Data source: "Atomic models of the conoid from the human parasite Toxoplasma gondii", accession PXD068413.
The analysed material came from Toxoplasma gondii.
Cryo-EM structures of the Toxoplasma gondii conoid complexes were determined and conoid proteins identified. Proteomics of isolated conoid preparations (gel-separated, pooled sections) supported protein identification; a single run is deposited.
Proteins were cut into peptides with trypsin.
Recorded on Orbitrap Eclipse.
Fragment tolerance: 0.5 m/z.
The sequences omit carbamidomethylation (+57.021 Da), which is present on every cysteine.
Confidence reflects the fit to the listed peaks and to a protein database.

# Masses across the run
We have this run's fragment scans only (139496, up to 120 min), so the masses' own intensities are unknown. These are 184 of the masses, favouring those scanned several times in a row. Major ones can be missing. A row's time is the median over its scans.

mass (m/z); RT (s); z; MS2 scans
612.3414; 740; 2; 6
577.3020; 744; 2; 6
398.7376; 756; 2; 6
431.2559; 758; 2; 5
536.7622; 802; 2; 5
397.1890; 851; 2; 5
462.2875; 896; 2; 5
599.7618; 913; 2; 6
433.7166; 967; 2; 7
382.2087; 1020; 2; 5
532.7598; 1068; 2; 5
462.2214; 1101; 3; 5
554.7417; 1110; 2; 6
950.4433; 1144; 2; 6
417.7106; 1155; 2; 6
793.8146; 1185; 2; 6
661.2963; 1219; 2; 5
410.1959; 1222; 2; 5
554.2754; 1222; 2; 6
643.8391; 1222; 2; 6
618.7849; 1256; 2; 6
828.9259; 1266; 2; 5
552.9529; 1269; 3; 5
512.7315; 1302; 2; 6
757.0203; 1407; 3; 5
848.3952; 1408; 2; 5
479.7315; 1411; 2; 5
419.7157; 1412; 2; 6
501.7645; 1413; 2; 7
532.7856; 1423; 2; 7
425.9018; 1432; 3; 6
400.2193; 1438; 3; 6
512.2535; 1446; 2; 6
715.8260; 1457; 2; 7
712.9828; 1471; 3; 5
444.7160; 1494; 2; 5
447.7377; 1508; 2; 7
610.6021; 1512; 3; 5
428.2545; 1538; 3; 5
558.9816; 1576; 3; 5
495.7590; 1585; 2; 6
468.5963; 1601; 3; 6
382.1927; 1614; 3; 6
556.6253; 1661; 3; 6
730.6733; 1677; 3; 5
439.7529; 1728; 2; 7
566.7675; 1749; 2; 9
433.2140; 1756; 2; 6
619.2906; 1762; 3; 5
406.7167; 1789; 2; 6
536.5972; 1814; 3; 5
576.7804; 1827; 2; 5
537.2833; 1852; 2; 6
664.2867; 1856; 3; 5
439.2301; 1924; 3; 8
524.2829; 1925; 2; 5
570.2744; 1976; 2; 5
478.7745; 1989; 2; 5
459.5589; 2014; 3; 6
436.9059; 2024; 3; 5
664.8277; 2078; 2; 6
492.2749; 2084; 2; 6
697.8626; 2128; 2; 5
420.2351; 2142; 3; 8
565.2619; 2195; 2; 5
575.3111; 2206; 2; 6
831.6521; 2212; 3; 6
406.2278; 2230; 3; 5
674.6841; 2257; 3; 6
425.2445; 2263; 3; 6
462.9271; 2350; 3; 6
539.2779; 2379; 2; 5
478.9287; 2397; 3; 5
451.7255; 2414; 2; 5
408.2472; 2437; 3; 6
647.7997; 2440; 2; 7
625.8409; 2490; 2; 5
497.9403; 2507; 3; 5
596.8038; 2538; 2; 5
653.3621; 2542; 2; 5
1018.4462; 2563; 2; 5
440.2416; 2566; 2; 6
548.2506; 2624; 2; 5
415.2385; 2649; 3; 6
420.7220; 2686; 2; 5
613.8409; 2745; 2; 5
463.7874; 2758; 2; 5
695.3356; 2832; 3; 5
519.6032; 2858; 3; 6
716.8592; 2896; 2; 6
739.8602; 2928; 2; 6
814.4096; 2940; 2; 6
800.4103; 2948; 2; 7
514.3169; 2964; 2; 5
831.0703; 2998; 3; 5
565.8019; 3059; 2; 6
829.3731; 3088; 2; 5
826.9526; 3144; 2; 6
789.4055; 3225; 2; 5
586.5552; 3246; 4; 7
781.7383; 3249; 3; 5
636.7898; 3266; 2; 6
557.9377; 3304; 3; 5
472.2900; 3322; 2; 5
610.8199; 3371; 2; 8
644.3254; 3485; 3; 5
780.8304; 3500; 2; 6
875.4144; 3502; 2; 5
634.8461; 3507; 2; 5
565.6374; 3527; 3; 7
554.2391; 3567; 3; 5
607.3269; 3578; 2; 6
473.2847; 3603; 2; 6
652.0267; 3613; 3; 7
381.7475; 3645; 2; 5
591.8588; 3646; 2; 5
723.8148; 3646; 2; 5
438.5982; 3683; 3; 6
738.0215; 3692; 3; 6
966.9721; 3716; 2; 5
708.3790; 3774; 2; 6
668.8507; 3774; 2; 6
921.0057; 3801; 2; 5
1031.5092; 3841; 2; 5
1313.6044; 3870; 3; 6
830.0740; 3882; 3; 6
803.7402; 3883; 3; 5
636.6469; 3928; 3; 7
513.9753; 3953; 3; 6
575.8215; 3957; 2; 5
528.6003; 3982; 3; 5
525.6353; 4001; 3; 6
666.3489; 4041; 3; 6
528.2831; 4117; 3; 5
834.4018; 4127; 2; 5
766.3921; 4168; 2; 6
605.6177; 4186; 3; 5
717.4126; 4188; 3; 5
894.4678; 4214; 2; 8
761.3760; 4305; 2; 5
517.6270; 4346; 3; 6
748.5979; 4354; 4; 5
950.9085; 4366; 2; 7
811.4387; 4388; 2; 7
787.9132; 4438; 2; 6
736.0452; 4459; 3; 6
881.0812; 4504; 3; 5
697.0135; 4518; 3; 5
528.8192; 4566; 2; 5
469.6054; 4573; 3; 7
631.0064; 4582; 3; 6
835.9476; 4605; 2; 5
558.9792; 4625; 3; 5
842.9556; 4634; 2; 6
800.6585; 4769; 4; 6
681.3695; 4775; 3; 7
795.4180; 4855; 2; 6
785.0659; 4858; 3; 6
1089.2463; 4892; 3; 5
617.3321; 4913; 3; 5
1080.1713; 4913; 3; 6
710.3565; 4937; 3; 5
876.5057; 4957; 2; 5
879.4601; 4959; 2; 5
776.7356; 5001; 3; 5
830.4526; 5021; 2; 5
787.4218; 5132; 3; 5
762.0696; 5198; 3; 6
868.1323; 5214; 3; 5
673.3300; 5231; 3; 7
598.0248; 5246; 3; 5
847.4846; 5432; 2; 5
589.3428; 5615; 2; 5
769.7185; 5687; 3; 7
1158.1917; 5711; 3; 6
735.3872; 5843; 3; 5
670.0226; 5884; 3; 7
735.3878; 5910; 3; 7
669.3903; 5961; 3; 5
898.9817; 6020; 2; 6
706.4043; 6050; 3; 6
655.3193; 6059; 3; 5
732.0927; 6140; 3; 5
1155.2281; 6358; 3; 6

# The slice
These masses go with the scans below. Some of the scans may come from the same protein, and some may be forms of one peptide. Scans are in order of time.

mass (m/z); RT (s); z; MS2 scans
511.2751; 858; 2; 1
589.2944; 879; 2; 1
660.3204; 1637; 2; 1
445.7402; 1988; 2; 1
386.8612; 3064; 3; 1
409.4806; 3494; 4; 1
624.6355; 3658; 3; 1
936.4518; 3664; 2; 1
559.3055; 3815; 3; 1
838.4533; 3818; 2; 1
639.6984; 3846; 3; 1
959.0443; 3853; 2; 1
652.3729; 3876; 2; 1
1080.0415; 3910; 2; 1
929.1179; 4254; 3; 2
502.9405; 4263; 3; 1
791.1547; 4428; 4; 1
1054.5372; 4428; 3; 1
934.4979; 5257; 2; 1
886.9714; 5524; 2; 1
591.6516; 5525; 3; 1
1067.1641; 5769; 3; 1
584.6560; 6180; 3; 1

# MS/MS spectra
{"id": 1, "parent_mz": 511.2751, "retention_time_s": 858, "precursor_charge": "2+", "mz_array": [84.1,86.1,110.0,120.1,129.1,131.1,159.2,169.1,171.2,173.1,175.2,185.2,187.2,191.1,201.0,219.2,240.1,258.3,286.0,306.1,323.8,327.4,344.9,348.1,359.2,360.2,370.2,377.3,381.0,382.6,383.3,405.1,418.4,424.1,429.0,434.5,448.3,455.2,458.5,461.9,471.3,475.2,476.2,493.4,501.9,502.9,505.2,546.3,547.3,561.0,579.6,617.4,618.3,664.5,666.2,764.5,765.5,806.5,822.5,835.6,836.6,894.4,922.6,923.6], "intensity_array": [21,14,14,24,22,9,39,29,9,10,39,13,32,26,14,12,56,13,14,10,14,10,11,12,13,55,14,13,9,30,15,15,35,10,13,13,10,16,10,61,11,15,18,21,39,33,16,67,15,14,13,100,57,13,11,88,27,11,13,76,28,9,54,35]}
Best match: VSAFAADGKR
Confidence: almost certain
From: NUP210 Ig-like domain-containing protein (TGRH88_002520, A0A7J6KH57)
Peak identities: 617.4 [y6] | 764.5 [y7] | 835.6 [y8] | 546.3 [y5] | 461.9 [y9++] | 360.2 [y3] | 922.6 [y9] | 175.2 [y1] | 159.2 [a2] | 923.6 [y9 isotope] | 418.4 [y8++] | 187.2 [b2] | 169.1 [b2-H2O] | 836.6 [y8 isotope] | 765.5 [y7 isotope] | 120.1 [imm. F] | 476.2 [b5] | 258.3 [b3] | 377.3 [a4] | 448.3 [a5]

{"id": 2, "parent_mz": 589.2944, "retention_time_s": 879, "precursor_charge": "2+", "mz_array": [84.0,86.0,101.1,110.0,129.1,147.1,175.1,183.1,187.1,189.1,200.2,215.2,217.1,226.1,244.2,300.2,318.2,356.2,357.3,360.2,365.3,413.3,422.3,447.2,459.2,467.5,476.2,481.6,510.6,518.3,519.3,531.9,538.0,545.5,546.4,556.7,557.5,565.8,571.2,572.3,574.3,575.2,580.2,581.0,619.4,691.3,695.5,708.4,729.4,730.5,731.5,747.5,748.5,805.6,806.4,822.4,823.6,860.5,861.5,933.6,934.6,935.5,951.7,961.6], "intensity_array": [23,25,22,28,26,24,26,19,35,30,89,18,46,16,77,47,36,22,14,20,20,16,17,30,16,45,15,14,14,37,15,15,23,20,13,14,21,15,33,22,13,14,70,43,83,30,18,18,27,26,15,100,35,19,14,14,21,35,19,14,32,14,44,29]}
Best match: SETLQTASQGR
Confidence: almost certain
From: NUP210 Ig-like domain-containing protein (TGRH88_002520, A0A7J6KH57)
Peak identities: 747.5 [y7] | 619.4 [y6] | 580.2 [p-H2O++] | 300.2 [b3-H2O] | 217.1 [b2] | 518.3 [y5] | 318.2 [b3] | 860.5 [y8] | 748.5 [y7 isotope] | 189.1 [a2] | 447.2 [y4] | 961.6 [y9] | 729.4 [y7-H2O] | 175.1 [y1] | 86.0 [imm. L/I] | 360.2 [y3] | 861.5 [y8 isotope] | 215.2 [y2-NH3] | 413.3 [b4-H2O] | 519.3 [y5 isotope] | 481.6 [y9++]

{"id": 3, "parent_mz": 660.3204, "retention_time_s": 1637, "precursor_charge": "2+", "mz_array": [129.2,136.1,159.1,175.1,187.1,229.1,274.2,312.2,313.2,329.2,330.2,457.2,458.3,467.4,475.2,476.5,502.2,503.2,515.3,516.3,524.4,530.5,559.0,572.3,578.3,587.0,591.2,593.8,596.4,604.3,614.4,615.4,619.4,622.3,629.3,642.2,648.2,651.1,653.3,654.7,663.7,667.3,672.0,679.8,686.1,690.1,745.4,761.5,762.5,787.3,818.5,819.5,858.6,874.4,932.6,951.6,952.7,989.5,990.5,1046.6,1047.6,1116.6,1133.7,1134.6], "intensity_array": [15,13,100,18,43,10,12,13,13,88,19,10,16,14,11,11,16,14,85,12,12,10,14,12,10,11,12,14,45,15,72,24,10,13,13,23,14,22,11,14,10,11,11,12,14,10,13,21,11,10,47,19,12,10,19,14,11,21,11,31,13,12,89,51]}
Best match: SVSGGNGFVGEPGR
Confidence: almost certain
From: NUP210 Ig-like domain-containing protein (TGRH88_002520, A0A7J6KH57)
Peak identities: 159.1 [a2] | 1133.7 [y12] | 329.2 [y3] | 515.3 [y5] | 614.4 [y6] | 1134.6 [y12 isotope] | 818.5 [y8] | 596.4 [y6-H2O] | 187.1 [b2] | 1046.6 [y11] | 615.4 [y6 isotope] | 761.5 [y7] | 989.5 [y10] | 819.5 [y8 isotope] | 932.6 [y9] | 175.1 [y1] | 458.3 [y4] | 502.2 [b6] | 1047.6 [y11 isotope] | 312.2 [y3-NH3] | 516.3 [y5 isotope] | 274.2 [b3] | 990.5 [y10 isotope] | 762.5 [y7 isotope] | 787.3 [b9-H2O]

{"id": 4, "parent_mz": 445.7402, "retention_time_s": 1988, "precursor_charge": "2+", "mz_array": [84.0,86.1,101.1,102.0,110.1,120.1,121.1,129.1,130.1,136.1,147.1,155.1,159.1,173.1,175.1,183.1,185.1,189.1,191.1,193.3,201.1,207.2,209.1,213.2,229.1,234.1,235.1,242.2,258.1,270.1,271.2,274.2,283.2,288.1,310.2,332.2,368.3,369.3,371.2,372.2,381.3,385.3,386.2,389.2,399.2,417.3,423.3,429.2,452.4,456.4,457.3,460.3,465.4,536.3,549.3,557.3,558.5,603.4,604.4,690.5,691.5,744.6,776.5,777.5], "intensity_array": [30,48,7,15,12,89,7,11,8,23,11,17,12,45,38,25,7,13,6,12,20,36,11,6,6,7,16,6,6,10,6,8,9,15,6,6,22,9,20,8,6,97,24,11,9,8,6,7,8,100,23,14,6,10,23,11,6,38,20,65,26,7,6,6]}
Best match: EASFAPLR
Confidence: almost certain
From: NUP210 Ig-like domain-containing protein (TGRH88_002520, A0A7J6KH57)
Peak identities: 456.4 [y4] | 385.3 [y3] | 120.1 [imm. F] | 690.5 [y6] | 86.1 [imm. L/I] | 173.1 [a2] | 175.1 [y1] | 603.4 [y5] | 691.5 [y6 isotope] | 183.1 [b2-H2O] | 386.2 [y3 isotope] | 457.3 [y4 isotope] | 604.4 [y5 isotope] | 201.1 [b2] | 102.0 [a1] | 288.1 [b3] | 270.1 [b3-H2O] | 417.3 [b4-H2O] | 381.3 [y7++]

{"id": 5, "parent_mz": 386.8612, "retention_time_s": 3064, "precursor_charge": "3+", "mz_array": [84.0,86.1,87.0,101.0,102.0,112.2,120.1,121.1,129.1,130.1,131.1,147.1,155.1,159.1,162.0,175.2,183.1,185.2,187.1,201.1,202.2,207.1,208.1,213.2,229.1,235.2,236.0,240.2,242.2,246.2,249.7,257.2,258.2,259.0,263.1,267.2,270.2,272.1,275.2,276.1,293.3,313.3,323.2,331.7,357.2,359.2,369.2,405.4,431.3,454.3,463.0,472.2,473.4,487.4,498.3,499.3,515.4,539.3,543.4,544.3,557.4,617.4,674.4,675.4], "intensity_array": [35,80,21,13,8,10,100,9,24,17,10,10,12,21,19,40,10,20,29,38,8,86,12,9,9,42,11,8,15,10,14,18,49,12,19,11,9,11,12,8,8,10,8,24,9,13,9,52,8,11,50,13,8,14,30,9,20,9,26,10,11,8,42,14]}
Best match: SFDFFPSRR
Confidence: almost certain
From: NUP210 Ig-like domain-containing protein (TGRH88_002520, A0A7J6KH57)
Peak identities: 120.1 [imm. F] | 207.1 [a2] | 405.4 [y6++] | 463.0 [y7++] | 258.2 [y4++] | 235.2 [b2] | 175.2 [y1] | 331.7 [y5++] | 515.4 [y4]

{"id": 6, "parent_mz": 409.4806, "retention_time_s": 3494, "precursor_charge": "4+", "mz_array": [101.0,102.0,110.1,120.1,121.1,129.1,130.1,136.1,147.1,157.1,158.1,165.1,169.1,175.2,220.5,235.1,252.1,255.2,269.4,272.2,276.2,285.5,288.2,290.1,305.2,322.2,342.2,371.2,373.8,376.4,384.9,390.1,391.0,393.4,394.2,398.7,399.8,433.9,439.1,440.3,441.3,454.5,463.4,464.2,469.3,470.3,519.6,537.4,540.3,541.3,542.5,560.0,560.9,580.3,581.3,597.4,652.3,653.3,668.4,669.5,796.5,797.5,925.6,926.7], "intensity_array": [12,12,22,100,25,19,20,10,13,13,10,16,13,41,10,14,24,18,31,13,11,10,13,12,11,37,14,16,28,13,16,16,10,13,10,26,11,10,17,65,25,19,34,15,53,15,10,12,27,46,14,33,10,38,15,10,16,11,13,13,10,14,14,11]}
Best match: KETRPALELQFFR
Confidence: almost certain
From: NUP210 Ig-like domain-containing protein (TGRH88_002520, A0A7J6KH57)
Peak identities: 120.1 [imm. F] | 469.3 [y3] | 175.2 [y1] | 580.3 [y4-NH3] | 322.2 [y2] | 463.4 [b8++] | 398.7 [b7++] | 470.3 [y3 isotope] | 581.3 [y4-NH3 isotope] | 342.2 [b6++ or b3-NH3] | 925.6 [b8] | 157.1 [y1-H2O] | 101.0 [a1] | 305.2 [y2-NH3] | 796.5 [b7] | 597.4 [y4]

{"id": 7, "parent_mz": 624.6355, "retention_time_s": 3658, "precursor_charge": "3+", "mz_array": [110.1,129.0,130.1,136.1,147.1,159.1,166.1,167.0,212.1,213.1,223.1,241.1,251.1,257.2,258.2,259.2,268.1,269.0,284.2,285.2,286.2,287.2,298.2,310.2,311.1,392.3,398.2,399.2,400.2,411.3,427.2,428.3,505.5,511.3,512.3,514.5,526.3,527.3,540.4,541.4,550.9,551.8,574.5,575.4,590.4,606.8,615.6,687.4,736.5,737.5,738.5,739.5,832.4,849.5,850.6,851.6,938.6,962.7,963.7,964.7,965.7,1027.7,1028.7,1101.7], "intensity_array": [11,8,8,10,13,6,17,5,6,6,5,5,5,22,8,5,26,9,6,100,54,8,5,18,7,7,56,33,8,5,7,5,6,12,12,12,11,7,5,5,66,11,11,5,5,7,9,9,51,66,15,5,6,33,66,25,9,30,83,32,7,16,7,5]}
Best match: EETPDATTPGWLYVHR
Confidence: highly likely
From: NUP210 Ig-like domain-containing protein (TGRH88_002520, A0A7J6KH57)
Peak identities: 849.5 [b15++] | 1027.7 [y8] | 514.5 [y8++] | 110.1 [imm. H] | 574.5 [y4] | 136.1 [imm. Y] | 615.6 [y10++] | 687.4 [y5] | 1028.7 [y8 isotope] | 159.1 [imm. W] | 241.1 [b2-H2O] | 411.3 [y3] | 575.4 [y4 isotope]

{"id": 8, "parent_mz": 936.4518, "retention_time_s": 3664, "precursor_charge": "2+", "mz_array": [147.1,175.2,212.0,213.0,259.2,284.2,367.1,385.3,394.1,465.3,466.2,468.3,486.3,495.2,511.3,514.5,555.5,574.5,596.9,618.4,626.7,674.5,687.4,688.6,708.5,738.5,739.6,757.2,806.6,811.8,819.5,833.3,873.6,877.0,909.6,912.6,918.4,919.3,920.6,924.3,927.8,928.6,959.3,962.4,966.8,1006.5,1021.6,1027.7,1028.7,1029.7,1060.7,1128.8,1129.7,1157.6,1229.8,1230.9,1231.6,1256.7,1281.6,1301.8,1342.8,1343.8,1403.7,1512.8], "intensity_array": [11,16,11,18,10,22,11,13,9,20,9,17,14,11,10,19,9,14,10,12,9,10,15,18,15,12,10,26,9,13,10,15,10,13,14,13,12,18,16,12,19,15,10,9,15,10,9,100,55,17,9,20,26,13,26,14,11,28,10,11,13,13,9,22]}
Same neutral mass as scan 7, at another charge and at about the same time. The peaks in common include that scan's y4, y5, y8 and y8++.
Best match: EETPDATTPGWLYVHR
Confidence: almost certain
From: NUP210 Ig-like domain-containing protein (TGRH88_002520, A0A7J6KH57)
Peak identities: 1027.7 [y8] | 1028.7 [y8 isotope] | 757.2 [y13++] | 1229.8 [y10] | 1512.8 [y13] | 1128.8 [y9] | 927.8 [p-H2O++] | 514.5 [y8++] | 175.2 [y1] | 687.4 [y5] | 708.5 [y12++] | 1230.9 [y10 isotope] | 574.5 [y4] | 912.6 [y7-H2O] | 1157.6 [a11] | 259.2 [b2] | 873.6 [y6]

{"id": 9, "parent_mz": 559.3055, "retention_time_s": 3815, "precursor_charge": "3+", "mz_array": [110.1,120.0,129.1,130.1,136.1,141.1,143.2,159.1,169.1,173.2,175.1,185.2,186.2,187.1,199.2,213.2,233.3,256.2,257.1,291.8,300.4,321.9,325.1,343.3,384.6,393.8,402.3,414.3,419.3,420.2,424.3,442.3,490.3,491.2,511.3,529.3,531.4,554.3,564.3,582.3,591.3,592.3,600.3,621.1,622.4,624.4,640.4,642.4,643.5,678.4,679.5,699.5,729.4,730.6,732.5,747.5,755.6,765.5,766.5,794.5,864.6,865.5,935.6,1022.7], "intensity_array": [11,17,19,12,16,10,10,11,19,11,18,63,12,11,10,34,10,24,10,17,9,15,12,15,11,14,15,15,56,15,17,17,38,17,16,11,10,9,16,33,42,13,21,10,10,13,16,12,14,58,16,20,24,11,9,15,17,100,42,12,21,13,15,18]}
Best match: VLPASSVSAVSSTAPFR
Confidence: almost certain
From: NUP210 Ig-like domain-containing protein (TGRH88_002520, A0A7J6KH57)
Peak identities: 765.5 [y7] | 185.2 [a2] | 678.4 [y6] | 419.3 [y3] | 766.5 [y7 isotope] | 591.3 [y5] | 490.3 [y4] | 213.2 [b2] | 864.6 [y8] | 1022.7 [y10] | 175.1 [y1] | 120.0 [imm. F] | 491.2 [y4 isotope] | 679.5 [y6 isotope] | 420.2 [y3 isotope] | 935.6 [y9] | 865.5 [y8 isotope] | 592.3 [y5 isotope] | 794.5 [b9-H2O] | 732.5 [y15++]

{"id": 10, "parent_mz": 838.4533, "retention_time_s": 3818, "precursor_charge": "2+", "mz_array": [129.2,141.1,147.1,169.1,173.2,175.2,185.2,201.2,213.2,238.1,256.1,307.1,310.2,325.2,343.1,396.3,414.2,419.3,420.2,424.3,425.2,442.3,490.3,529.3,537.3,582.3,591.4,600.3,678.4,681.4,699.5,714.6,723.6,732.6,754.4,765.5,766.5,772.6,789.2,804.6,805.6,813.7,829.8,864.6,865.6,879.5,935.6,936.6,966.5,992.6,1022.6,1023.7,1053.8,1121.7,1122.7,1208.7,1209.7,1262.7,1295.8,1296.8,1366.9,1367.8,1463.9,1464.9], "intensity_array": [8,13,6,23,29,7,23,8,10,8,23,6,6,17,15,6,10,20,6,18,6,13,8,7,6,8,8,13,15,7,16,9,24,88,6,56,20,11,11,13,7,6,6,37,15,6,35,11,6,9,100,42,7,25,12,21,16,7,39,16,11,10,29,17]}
The same neutral mass as scan 9, at another charge and at about the same time. Shared peaks include that scan's y4, y5, y6, y7, y8, y9, y10 and y15++.
Best match: VLPASSVSAVSSTAPFR
Confidence: almost certain
From: NUP210 Ig-like domain-containing protein (TGRH88_002520, A0A7J6KH57)
Peak identities: 1022.6 [y10] | 732.6 [y15++] | 765.5 [y7] | 1023.7 [y10 isotope] | 1295.8 [y13] | 864.6 [y8] | 935.6 [y9] | 1463.9 [y15] | 1121.7 [y11] | 723.6 [y15-H2O++ or b8-H2O] | 185.2 [a2] | 1208.7 [y12] | 419.3 [y3] | 766.5 [y7 isotope] | 1464.9 [y15 isotope] | 1296.8 [y13 isotope] | 1209.7 [y12 isotope] | 678.4 [y6] | 865.6 [y8 isotope] | 1122.7 [y11 isotope] | 936.6 [y9 isotope] | 789.2 [y16++] | 1366.9 [y14] | 1367.8 [y14 isotope] | 213.2 [b2] | 490.3 [y4] | 591.4 [y5] | 175.2 [y1] | 420.2 [y3 isotope] | 829.8 [p-H2O++]

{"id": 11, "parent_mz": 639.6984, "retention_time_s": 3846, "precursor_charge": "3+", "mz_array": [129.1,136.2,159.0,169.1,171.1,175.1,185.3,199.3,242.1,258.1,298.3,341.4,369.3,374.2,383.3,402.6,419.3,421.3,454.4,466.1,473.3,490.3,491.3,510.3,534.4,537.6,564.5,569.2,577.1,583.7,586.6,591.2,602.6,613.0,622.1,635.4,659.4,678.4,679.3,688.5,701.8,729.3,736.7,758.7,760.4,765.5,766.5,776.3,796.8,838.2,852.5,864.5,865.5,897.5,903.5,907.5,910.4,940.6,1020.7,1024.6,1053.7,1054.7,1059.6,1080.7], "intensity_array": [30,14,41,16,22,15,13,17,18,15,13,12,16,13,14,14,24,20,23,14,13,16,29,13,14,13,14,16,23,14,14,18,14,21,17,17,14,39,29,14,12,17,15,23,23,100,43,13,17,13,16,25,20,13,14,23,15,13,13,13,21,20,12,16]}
Relative to scan 9, the neutral mass is about 241.18 Da heavier. Recurring here: that scan's y1, y3, y4, y6, y7 and y8. Moved by the same mass: scan 9's b2 to 454.4 (b4 here).
Best match: LKVLPASSVSAVSSTAPFR
Confidence: almost certain
From: NUP210 Ig-like domain-containing protein (TGRH88_002520, A0A7J6KH57)
Peak identities: 765.5 [y7] | 766.5 [y7 isotope] | 678.4 [y6] | 864.5 [y8] | 419.3 [y3] | 577.1 [b12++] | 454.4 [b4] | 1053.7 [b11] | 490.3 [y4] | 175.1 [y1] | 534.4 [b5-NH3] | 383.3 [y7++] | 341.4 [b3]

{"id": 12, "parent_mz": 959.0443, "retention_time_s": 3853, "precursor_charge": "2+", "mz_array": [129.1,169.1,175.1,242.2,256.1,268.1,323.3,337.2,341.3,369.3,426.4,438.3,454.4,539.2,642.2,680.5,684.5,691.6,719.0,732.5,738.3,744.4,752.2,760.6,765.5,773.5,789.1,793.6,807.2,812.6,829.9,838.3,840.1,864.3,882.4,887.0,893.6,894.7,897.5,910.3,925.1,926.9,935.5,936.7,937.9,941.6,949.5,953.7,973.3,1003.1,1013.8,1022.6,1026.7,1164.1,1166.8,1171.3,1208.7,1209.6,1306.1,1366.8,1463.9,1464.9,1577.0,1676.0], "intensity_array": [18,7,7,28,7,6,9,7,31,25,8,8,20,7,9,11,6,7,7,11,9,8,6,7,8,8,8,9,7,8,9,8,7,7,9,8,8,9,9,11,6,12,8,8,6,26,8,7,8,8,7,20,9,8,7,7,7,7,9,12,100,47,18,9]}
Same neutral mass as scan 11, in a different charge state and at about the same time. The peaks in common include that scan's b3, b4, y1 and y7.
Best match: LKVLPASSVSAVSSTAPFR
Confidence: almost certain
From: NUP210 Ig-like domain-containing protein (TGRH88_002520, A0A7J6KH57)
Peak identities: 1463.9 [y15] | 1464.9 [y15 isotope] | 341.3 [b3] | 242.2 [b2] | 454.4 [b4] | 1022.6 [y10] | 1577.0 [y16] | 1366.8 [y14] | 732.5 [y15++] | 323.3 [b3-H2O] | 1676.0 [y17] | 789.1 [y16++] | 426.4 [a4] | 765.5 [y7] | 893.6 [y18-H2O++] | 935.5 [y9] | 175.1 [y1] | 1208.7 [y12] | 691.6 [b7-H2O] | 1209.6 [y12 isotope]

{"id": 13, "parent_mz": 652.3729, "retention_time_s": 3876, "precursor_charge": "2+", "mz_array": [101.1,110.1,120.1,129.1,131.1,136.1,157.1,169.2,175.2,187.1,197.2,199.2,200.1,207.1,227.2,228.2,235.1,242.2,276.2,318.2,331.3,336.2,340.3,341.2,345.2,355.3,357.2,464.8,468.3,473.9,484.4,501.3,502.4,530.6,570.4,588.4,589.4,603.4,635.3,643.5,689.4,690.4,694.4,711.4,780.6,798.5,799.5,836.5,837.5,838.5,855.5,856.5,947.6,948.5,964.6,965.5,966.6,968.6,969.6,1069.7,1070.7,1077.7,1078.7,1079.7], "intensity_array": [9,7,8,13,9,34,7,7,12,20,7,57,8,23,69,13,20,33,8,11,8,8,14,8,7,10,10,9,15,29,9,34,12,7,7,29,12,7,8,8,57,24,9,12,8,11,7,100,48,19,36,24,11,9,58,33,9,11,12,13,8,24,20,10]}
Best match: LLLQFTSPQTR
Confidence: almost certain
From: NUP210 Ig-like domain-containing protein (TGRH88_002520, A0A7J6KH57)
Peak identities: 836.5 [y7] | 227.2 [b2] | 964.6 [y8] | 199.2 [a2] | 689.4 [y6] | 837.5 [y7 isotope] | 501.3 [y4] | 965.5 [y8 isotope] | 588.4 [y5] | 1077.7 [y9] | 690.4 [y6 isotope] | 1078.7 [y9 isotope] | 468.3 [b4] | 340.3 [b3] | 502.4 [y4 isotope] | 589.4 [y5 isotope] | 175.2 [y1] | 947.6 [y8-NH3] | 120.1 [imm. F] | 276.2 [y2] | 643.5 [p-H2O++] | 345.2 [y6++] | 157.1 [y1-H2O] | 530.6 [y9-H2O++] | 570.4 [y5-H2O]

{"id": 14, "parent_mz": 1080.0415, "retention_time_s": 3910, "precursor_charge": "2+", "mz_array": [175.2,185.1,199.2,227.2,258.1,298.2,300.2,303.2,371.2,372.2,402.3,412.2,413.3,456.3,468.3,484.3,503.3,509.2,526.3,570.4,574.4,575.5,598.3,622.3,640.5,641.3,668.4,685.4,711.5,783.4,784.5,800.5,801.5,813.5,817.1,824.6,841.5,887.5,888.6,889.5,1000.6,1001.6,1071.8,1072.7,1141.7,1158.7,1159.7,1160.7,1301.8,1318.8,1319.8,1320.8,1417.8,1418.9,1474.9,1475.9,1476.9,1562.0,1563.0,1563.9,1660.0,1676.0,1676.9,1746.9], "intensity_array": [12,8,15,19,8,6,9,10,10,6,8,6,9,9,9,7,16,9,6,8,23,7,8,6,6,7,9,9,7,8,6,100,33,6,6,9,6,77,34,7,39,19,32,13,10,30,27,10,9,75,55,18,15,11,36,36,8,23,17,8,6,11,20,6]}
Best match: LLADANSGVCSALSPEATVQR
Confidence: almost certain
From: NUP210 Ig-like domain-containing protein (TGRH88_002520, A0A7J6KH57)
Peak identities: 800.5 [y7] | 887.5 [y8] | 1318.8 [y12] | 1319.8 [y12 isotope] | 1000.6 [y9] | 1474.9 [y14] | 1475.9 [y14 isotope] | 888.6 [y8 isotope] | 801.5 [y7 isotope] | 1158.7 [y11] | 574.4 [y5] | 1562.0 [y15] | 227.2 [b2] | 1001.6 [b10] | 1563.0 [y15 isotope] | 503.3 [y4] | 199.2 [a2] | 1417.8 [y13] | 175.2 [y1] | 1676.0 [y16] | 1418.9 [y13 isotope] | 303.2 [y2] | 1141.7 [b12-H2O or y11-NH3] | 413.3 [b4] | 685.4 [b7] | 668.4 [b7-NH3] | 1301.8 [y12-NH3] | 824.6 [b9-NH3] | 783.4 [y7-NH3] | 570.4 [a6] | 402.3 [y3] | 598.3 [b6] | 575.5 [y5 isotope] | 484.3 [b5] | 298.2 [b3] | 1746.9 [y17] | 841.5 [b9] | 813.5 [a9]

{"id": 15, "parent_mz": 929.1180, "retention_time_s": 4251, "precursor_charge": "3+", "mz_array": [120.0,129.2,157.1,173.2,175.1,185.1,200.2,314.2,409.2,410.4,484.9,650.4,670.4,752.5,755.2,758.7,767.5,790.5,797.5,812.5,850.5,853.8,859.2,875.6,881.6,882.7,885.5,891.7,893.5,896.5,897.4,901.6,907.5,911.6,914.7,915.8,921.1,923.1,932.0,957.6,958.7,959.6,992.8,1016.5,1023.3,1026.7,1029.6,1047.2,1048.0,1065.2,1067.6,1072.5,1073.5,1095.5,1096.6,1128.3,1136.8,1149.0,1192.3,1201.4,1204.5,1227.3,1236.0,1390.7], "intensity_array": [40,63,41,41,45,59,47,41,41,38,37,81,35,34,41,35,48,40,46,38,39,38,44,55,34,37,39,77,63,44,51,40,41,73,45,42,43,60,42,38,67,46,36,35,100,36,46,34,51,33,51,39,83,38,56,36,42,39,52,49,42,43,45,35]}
Best match: LAEAQQVEAQLSKEETDM[Oxidation]SATVSFR with an M+1 precursor
Confidence: almost certain
From: NUP210 Ig-like domain-containing protein (TGRH88_002520, A0A7J6KH57)
Peak identities: 1023.3 [y18++] | 958.7 [y17++] | 185.1 [b2] | 767.5 [y7] | 1029.6 [y9] | 914.7 [y8] | 175.1 [y1] | 1236.0 [y22++] | 859.2 [y15++] | 1136.8 [y20++] | 409.2 [y3] | 157.1 [a2 or y1-H2O] | 314.2 [b3] | 120.0 [imm. F] | 1072.5 [y19++]

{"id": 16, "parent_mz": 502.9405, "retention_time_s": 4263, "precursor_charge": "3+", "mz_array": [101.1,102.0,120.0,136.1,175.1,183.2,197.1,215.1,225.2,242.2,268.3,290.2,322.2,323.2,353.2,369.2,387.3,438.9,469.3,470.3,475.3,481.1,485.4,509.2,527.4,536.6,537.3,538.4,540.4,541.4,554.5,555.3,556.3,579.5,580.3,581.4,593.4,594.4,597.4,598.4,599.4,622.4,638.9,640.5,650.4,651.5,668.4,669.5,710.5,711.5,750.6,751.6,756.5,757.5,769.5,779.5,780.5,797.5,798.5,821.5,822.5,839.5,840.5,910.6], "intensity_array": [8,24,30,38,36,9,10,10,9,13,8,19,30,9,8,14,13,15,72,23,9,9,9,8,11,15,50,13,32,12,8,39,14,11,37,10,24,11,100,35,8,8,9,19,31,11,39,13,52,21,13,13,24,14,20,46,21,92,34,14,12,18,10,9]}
Compared with scan 6, this peptide measures about 128.09 Da lighter. The peaks in common include scan 6's y1, y2, y3 and y4. Moved by the same mass: scan 6's b7 to 668.4 (b6 here), b8 to 797.5 (b7 here).
Best match: ETRPALELQFFR
Confidence: almost certain
From: NUP210 Ig-like domain-containing protein (TGRH88_002520, A0A7J6KH57)
Peak identities: 597.4 [y4] | 797.5 [b7] | 469.3 [y3] | 710.5 [y5] | 537.3 [b5-H2O] | 779.5 [b7-H2O] | 555.3 [b5] | 668.4 [b6] | 580.3 [y4-NH3] | 175.1 [y1] | 598.4 [y4 isotope] | 798.5 [b7 isotope] | 650.4 [b6-H2O] | 120.0 [imm. F] | 322.2 [y2] | 593.4 [b10++] | 470.3 [y3 isotope] | 711.5 [y5 isotope] | 780.5 [b7-H2O isotope] | 839.5 [y6] | 369.2 [b3-H2O] | 821.5 [y6-H2O] | 556.3 [b5 isotope] | 669.5 [b6 isotope] | 538.4 [b5-H2O isotope] | 387.3 [b3] | 651.5 [b6-H2O isotope] | 527.4 [a5] | 581.4 [y4-NH3 isotope] | 840.5 [y6 isotope] | 910.6 [b8] | 638.9 [y10++]

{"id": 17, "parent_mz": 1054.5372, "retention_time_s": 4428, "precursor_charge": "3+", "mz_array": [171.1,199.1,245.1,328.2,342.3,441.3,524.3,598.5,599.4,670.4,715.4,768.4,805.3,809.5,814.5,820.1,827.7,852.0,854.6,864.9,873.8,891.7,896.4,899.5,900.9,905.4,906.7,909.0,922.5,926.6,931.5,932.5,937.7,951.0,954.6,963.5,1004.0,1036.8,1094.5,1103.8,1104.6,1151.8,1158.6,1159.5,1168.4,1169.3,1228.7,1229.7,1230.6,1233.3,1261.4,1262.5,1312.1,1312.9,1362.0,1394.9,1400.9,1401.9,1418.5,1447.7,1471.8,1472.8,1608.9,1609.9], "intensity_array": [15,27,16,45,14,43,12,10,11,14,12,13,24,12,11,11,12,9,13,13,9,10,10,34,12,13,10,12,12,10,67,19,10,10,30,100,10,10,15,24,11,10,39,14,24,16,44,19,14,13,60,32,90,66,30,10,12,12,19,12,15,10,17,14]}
Best match: VVELVTGEEGAAVVTVHAGDPTAEETAVSAPR
Confidence: almost certain
From: NUP210 Ig-like domain-containing protein (TGRH88_002520, A0A7J6KH57)
Peak identities: 1312.1 [y27++] | 1261.4 [y26++] | 328.2 [b3] | 1228.7 [y12] | 441.3 [b4] | 954.6 [y19++] | 199.1 [b2] | 1103.8 [y23++] | 805.3 [y16++] | 1168.4 [y24++] | 1229.7 [y12 isotope] | 1608.9 [y16] | 1471.8 [y15] | 171.1 [a2] | 1609.9 [y16 isotope] | 854.6 [y17++] | 905.4 [y18++] | 809.5 [b8-H2O] | 1400.9 [y14] | 1004.0 [y20++] | 1472.8 [y15 isotope]

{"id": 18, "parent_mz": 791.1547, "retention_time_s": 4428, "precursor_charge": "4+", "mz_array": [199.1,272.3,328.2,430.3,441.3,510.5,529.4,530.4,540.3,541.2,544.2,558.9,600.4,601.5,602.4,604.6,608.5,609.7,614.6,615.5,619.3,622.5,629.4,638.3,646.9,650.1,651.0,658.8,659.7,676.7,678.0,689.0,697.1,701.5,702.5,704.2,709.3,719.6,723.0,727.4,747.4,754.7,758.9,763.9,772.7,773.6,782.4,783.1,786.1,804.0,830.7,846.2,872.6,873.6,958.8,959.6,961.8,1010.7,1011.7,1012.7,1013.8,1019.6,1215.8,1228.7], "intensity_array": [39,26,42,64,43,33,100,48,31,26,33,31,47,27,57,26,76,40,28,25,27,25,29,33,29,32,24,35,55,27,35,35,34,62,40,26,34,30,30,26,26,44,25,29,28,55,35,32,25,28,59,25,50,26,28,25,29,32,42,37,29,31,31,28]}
The same neutral mass as scan 17, at another charge and at about the same time. Shared peaks include that scan's b2, b3, b4 and y12.
Best match: VVELVTGEEGAAVVTVHAGDPTAEETAVSAPR
Confidence: highly likely
From: NUP210 Ig-like domain-containing protein (TGRH88_002520, A0A7J6KH57)
Peak identities: 529.4 [y5] | 430.3 [y4] | 701.5 [y7] | 530.4 [y5 isotope] | 600.4 [y6] | 441.3 [b4] | 328.2 [b3] | 199.1 [b2] | 540.3 [b5] | 1228.7 [y12] | 958.8 [b20-H2O++] | 272.3 [y2] | 959.6 [y9] | 846.2 [b17++]

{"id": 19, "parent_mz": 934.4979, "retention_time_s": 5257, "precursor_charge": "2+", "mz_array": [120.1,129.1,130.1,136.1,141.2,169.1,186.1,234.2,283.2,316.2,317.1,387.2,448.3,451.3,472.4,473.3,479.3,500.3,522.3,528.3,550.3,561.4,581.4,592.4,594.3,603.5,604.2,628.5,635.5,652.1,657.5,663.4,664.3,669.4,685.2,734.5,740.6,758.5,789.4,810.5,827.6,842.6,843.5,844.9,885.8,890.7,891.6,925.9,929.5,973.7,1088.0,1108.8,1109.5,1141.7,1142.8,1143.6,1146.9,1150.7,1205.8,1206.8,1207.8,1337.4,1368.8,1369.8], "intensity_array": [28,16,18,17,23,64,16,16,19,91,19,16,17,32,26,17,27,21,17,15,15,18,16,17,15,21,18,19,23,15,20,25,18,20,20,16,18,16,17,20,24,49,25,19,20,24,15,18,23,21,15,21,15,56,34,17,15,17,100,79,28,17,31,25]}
Best match: LAPAFYPAM[Oxidation]DLTLTISK
Confidence: almost certain
From: NUP210 Ig-like domain-containing protein (TGRH88_002520, A0A7J6KH57)
Peak identities: 1205.8 [y11] | 842.6 [y15++] | 1368.8 [y12] | 120.1 [imm. F] | 472.4 [a5] | 663.4 [b6] | 1369.8 [y12 isotope] | 890.7 [y8] | 635.5 [a6] | 603.5 [y11++] | 500.3 [b5] | 1108.8 [y10] | 685.2 [y12++] | 925.9 [p-H2O++] | 561.4 [y5] | 448.3 [y4] | 136.1 [imm. Y] | 758.5 [y13++ or y7-NH3] | 234.2 [y2] | 891.6 [y8 isotope]

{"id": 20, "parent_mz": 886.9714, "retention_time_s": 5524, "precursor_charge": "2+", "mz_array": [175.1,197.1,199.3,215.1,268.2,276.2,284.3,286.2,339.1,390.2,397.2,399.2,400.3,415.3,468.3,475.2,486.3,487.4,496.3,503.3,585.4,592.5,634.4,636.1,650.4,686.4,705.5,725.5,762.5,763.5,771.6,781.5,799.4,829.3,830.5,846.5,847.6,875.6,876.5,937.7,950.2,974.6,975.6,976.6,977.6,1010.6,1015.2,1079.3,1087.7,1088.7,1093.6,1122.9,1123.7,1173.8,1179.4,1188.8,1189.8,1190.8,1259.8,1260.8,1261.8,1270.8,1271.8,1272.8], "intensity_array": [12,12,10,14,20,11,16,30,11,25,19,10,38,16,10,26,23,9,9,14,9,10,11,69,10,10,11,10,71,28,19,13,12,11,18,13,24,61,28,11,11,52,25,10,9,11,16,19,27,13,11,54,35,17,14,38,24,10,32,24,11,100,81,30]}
Best match: EGLDVATLVLGATQTER
Confidence: almost certain
From: NUP210 Ig-like domain-containing protein (TGRH88_002520, A0A7J6KH57)
Peak identities: 762.5 [y7] | 875.6 [y8] | 974.6 [y9] | 1188.8 [y11] | 1259.8 [y12] | 876.5 [y8 isotope] | 763.5 [y7 isotope] | 1087.7 [y10] | 975.6 [y9 isotope] | 1189.8 [y11 isotope] | 1260.8 [y12 isotope] | 486.3 [a5] | 397.2 [b4-H2O] | 415.3 [b4] | 1088.7 [y10 isotope] | 781.5 [b8-H2O] | 175.1 [y1] | 799.4 [b8] | 634.4 [y5] | 705.5 [y6] | 686.4 [b7] | 585.4 [b6] | 496.3 [b5-H2O]

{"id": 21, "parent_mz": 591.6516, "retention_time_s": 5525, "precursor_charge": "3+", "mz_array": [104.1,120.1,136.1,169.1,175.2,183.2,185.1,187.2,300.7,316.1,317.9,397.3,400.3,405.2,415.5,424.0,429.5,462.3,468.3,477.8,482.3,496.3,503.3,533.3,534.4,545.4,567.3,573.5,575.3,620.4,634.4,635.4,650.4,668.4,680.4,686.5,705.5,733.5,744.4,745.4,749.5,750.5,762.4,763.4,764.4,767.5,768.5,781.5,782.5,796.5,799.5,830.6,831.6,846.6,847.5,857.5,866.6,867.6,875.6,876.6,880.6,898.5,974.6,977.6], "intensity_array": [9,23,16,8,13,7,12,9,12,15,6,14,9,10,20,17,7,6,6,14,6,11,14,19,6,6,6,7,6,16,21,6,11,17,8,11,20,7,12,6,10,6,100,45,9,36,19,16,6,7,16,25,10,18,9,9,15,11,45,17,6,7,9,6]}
The same neutral mass as scan 20, at another charge and at about the same time. Shared peaks include scan 20's b7, b8, y1, y5, y6, y7, y8 and y9.
Best match: EGLDVATLVLGATQTER
Confidence: almost certain
From: NUP210 Ig-like domain-containing protein (TGRH88_002520, A0A7J6KH57)
Peak identities: 762.4 [y7] | 763.4 [y7 isotope] | 875.6 [y8] | 634.4 [y5] | 705.5 [y6] | 533.3 [y4] | 876.6 [y8 isotope] | 668.4 [b7-H2O] | 799.5 [b8] | 781.5 [b8-H2O] | 397.3 [b4-H2O] | 175.2 [y1] | 744.4 [y7-H2O] | 686.5 [b7] | 496.3 [b5-H2O] | 405.2 [y3] | 857.5 [y8-H2O] | 187.2 [b2] | 400.3 [b8++] | 974.6 [y9] | 169.1 [b2-H2O] | 898.5 [b9] | 429.5 [y8-H2O++] | 880.6 [b9-H2O] | 635.4 [y5 isotope] | 782.5 [b8-H2O isotope] | 567.3 [b6-H2O] | 534.4 [y4 isotope] | 317.9 [y5++]

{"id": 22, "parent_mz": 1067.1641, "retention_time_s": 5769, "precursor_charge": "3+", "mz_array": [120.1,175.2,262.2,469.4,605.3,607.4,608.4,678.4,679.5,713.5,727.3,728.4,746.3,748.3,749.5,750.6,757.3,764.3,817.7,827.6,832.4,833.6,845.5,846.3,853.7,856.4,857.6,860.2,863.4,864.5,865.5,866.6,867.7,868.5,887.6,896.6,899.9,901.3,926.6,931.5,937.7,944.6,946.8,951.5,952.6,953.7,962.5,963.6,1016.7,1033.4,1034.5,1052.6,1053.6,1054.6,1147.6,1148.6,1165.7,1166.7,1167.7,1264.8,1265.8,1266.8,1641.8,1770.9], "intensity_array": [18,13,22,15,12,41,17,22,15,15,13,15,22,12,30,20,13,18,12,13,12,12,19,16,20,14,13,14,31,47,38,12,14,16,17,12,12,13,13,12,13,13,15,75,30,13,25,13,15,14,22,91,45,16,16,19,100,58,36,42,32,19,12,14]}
Best match: GCVSSDSAVVAAQVVEDGGFVLTSDAASEESR
Confidence: highly likely
From: NUP210 Ig-like domain-containing protein (TGRH88_002520, A0A7J6KH57)
Peak identities: 1165.7 [y11] | 1052.6 [y10] | 951.5 [y9] | 1166.7 [y11 isotope] | 864.5 [y8] | 1053.6 [y10 isotope] | 1264.8 [y12] | 607.4 [y5] | 1265.8 [y12 isotope] | 863.4 [b9] | 952.6 [y9 isotope] | 749.5 [y7] | 962.5 [b10] | 678.4 [y6] | 262.2 [y2] | 746.3 [b8-H2O] | 1034.5 [y10-H2O] | 1148.6 [y11-NH3] | 845.5 [b9-H2O] | 764.3 [b8] | 120.1 [imm. F] | 608.4 [y5 isotope] | 1147.6 [y11-H2O] | 1770.9 [b19-H2O] | 1033.4 [b11] | 963.6 [b10 isotope] | 175.2 [y1] | 944.6 [b10-H2O]

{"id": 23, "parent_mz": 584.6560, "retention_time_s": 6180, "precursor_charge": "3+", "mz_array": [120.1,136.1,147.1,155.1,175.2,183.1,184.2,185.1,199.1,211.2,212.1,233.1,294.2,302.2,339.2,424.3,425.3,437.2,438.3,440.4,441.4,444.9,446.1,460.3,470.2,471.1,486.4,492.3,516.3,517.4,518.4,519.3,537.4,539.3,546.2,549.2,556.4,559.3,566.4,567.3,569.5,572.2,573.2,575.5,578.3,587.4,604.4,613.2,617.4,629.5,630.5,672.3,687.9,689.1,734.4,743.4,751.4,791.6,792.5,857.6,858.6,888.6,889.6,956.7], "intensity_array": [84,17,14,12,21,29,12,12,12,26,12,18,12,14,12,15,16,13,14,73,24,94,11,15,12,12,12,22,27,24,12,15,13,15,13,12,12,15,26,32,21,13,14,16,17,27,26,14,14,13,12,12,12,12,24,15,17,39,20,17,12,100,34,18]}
Best match: FLASNAFLPGFFPPVK
Confidence: almost certain
From: NUP210 Ig-like domain-containing protein (TGRH88_002520, A0A7J6KH57)
Peak identities: 888.6 [y8] | 444.9 [y8++] | 120.1 [imm. F] | 440.4 [y4] | 791.6 [y7] | 889.6 [y8 isotope] | 516.3 [b5-NH3] | 587.4 [y5] | 604.4 [b6] | 734.4 [y6] | 441.4 [y4 isotope] | 792.5 [y7 isotope] | 751.4 [b7] | 147.1 [y1]

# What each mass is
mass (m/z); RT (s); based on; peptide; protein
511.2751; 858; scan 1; VSAFAADGKR; NUP210 Ig-like domain-containing protein (A0A7J6KH57)
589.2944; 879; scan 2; SETLQTASQGR; NUP210 Ig-like domain-containing protein (A0A7J6KH57)
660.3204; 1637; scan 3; SVSGGNGFVGEPGR; NUP210 Ig-like domain-containing protein (A0A7J6KH57)
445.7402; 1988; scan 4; EASFAPLR; NUP210 Ig-like domain-containing protein (A0A7J6KH57)
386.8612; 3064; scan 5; SFDFFPSRR; NUP210 Ig-like domain-containing protein (A0A7J6KH57)
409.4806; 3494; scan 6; KETRPALELQFFR; NUP210 Ig-like domain-containing protein (A0A7J6KH57)
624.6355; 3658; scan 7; EETPDATTPGWLYVHR; NUP210 Ig-like domain-containing protein (A0A7J6KH57)
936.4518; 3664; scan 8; EETPDATTPGWLYVHR; NUP210 Ig-like domain-containing protein (A0A7J6KH57)
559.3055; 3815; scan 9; VLPASSVSAVSSTAPFR; NUP210 Ig-like domain-containing protein (A0A7J6KH57)
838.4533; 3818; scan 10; VLPASSVSAVSSTAPFR; NUP210 Ig-like domain-containing protein (A0A7J6KH57)
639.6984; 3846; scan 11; LKVLPASSVSAVSSTAPFR; NUP210 Ig-like domain-containing protein (A0A7J6KH57)
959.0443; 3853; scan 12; LKVLPASSVSAVSSTAPFR; NUP210 Ig-like domain-containing protein (A0A7J6KH57)
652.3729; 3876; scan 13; LLLQFTSPQTR; NUP210 Ig-like domain-containing protein (A0A7J6KH57)
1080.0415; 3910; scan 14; LLADANSGVCSALSPEATVQR; NUP210 Ig-like domain-containing protein (A0A7J6KH57)
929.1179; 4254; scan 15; LAEAQQVEAQLSKEETDM[Oxidation]SATVSFR with an M+1 precursor; NUP210 Ig-like domain-containing protein (A0A7J6KH57)
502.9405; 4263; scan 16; ETRPALELQFFR; NUP210 Ig-like domain-containing protein (A0A7J6KH57)
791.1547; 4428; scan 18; VVELVTGEEGAAVVTVHAGDPTAEETAVSAPR; NUP210 Ig-like domain-containing protein (A0A7J6KH57)
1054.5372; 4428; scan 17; VVELVTGEEGAAVVTVHAGDPTAEETAVSAPR; NUP210 Ig-like domain-containing protein (A0A7J6KH57)
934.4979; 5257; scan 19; LAPAFYPAM[Oxidation]DLTLTISK; NUP210 Ig-like domain-containing protein (A0A7J6KH57)
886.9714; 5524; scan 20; EGLDVATLVLGATQTER; NUP210 Ig-like domain-containing protein (A0A7J6KH57)
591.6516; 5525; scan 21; EGLDVATLVLGATQTER; NUP210 Ig-like domain-containing protein (A0A7J6KH57)
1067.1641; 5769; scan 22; GCVSSDSAVVAAQVVEDGGFVLTSDAASEESR; NUP210 Ig-like domain-containing protein (A0A7J6KH57)
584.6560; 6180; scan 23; FLASNAFLPGFFPPVK; NUP210 Ig-like domain-containing protein (A0A7J6KH57)

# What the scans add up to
- Scans 1, 2, 3, 4, 5, 6, 7, 8, 9, 10, 11, 12, 13, 14, 15, 16, 17, 18, 19, 20, 21, 22 and 23: 18 peptides of NUP210 Ig-like domain-containing protein (TGRH88_002520, A0A7J6KH57). These scans cover residues 1560-1583, 1594-1623, 1633-1653, 1682-1698, 1777-1789, 1839-1865, 1872-1898, 1904-1928, 1933-1941, 2071-2102, 2118-2149 and 2175-2188 of its 3869 residues.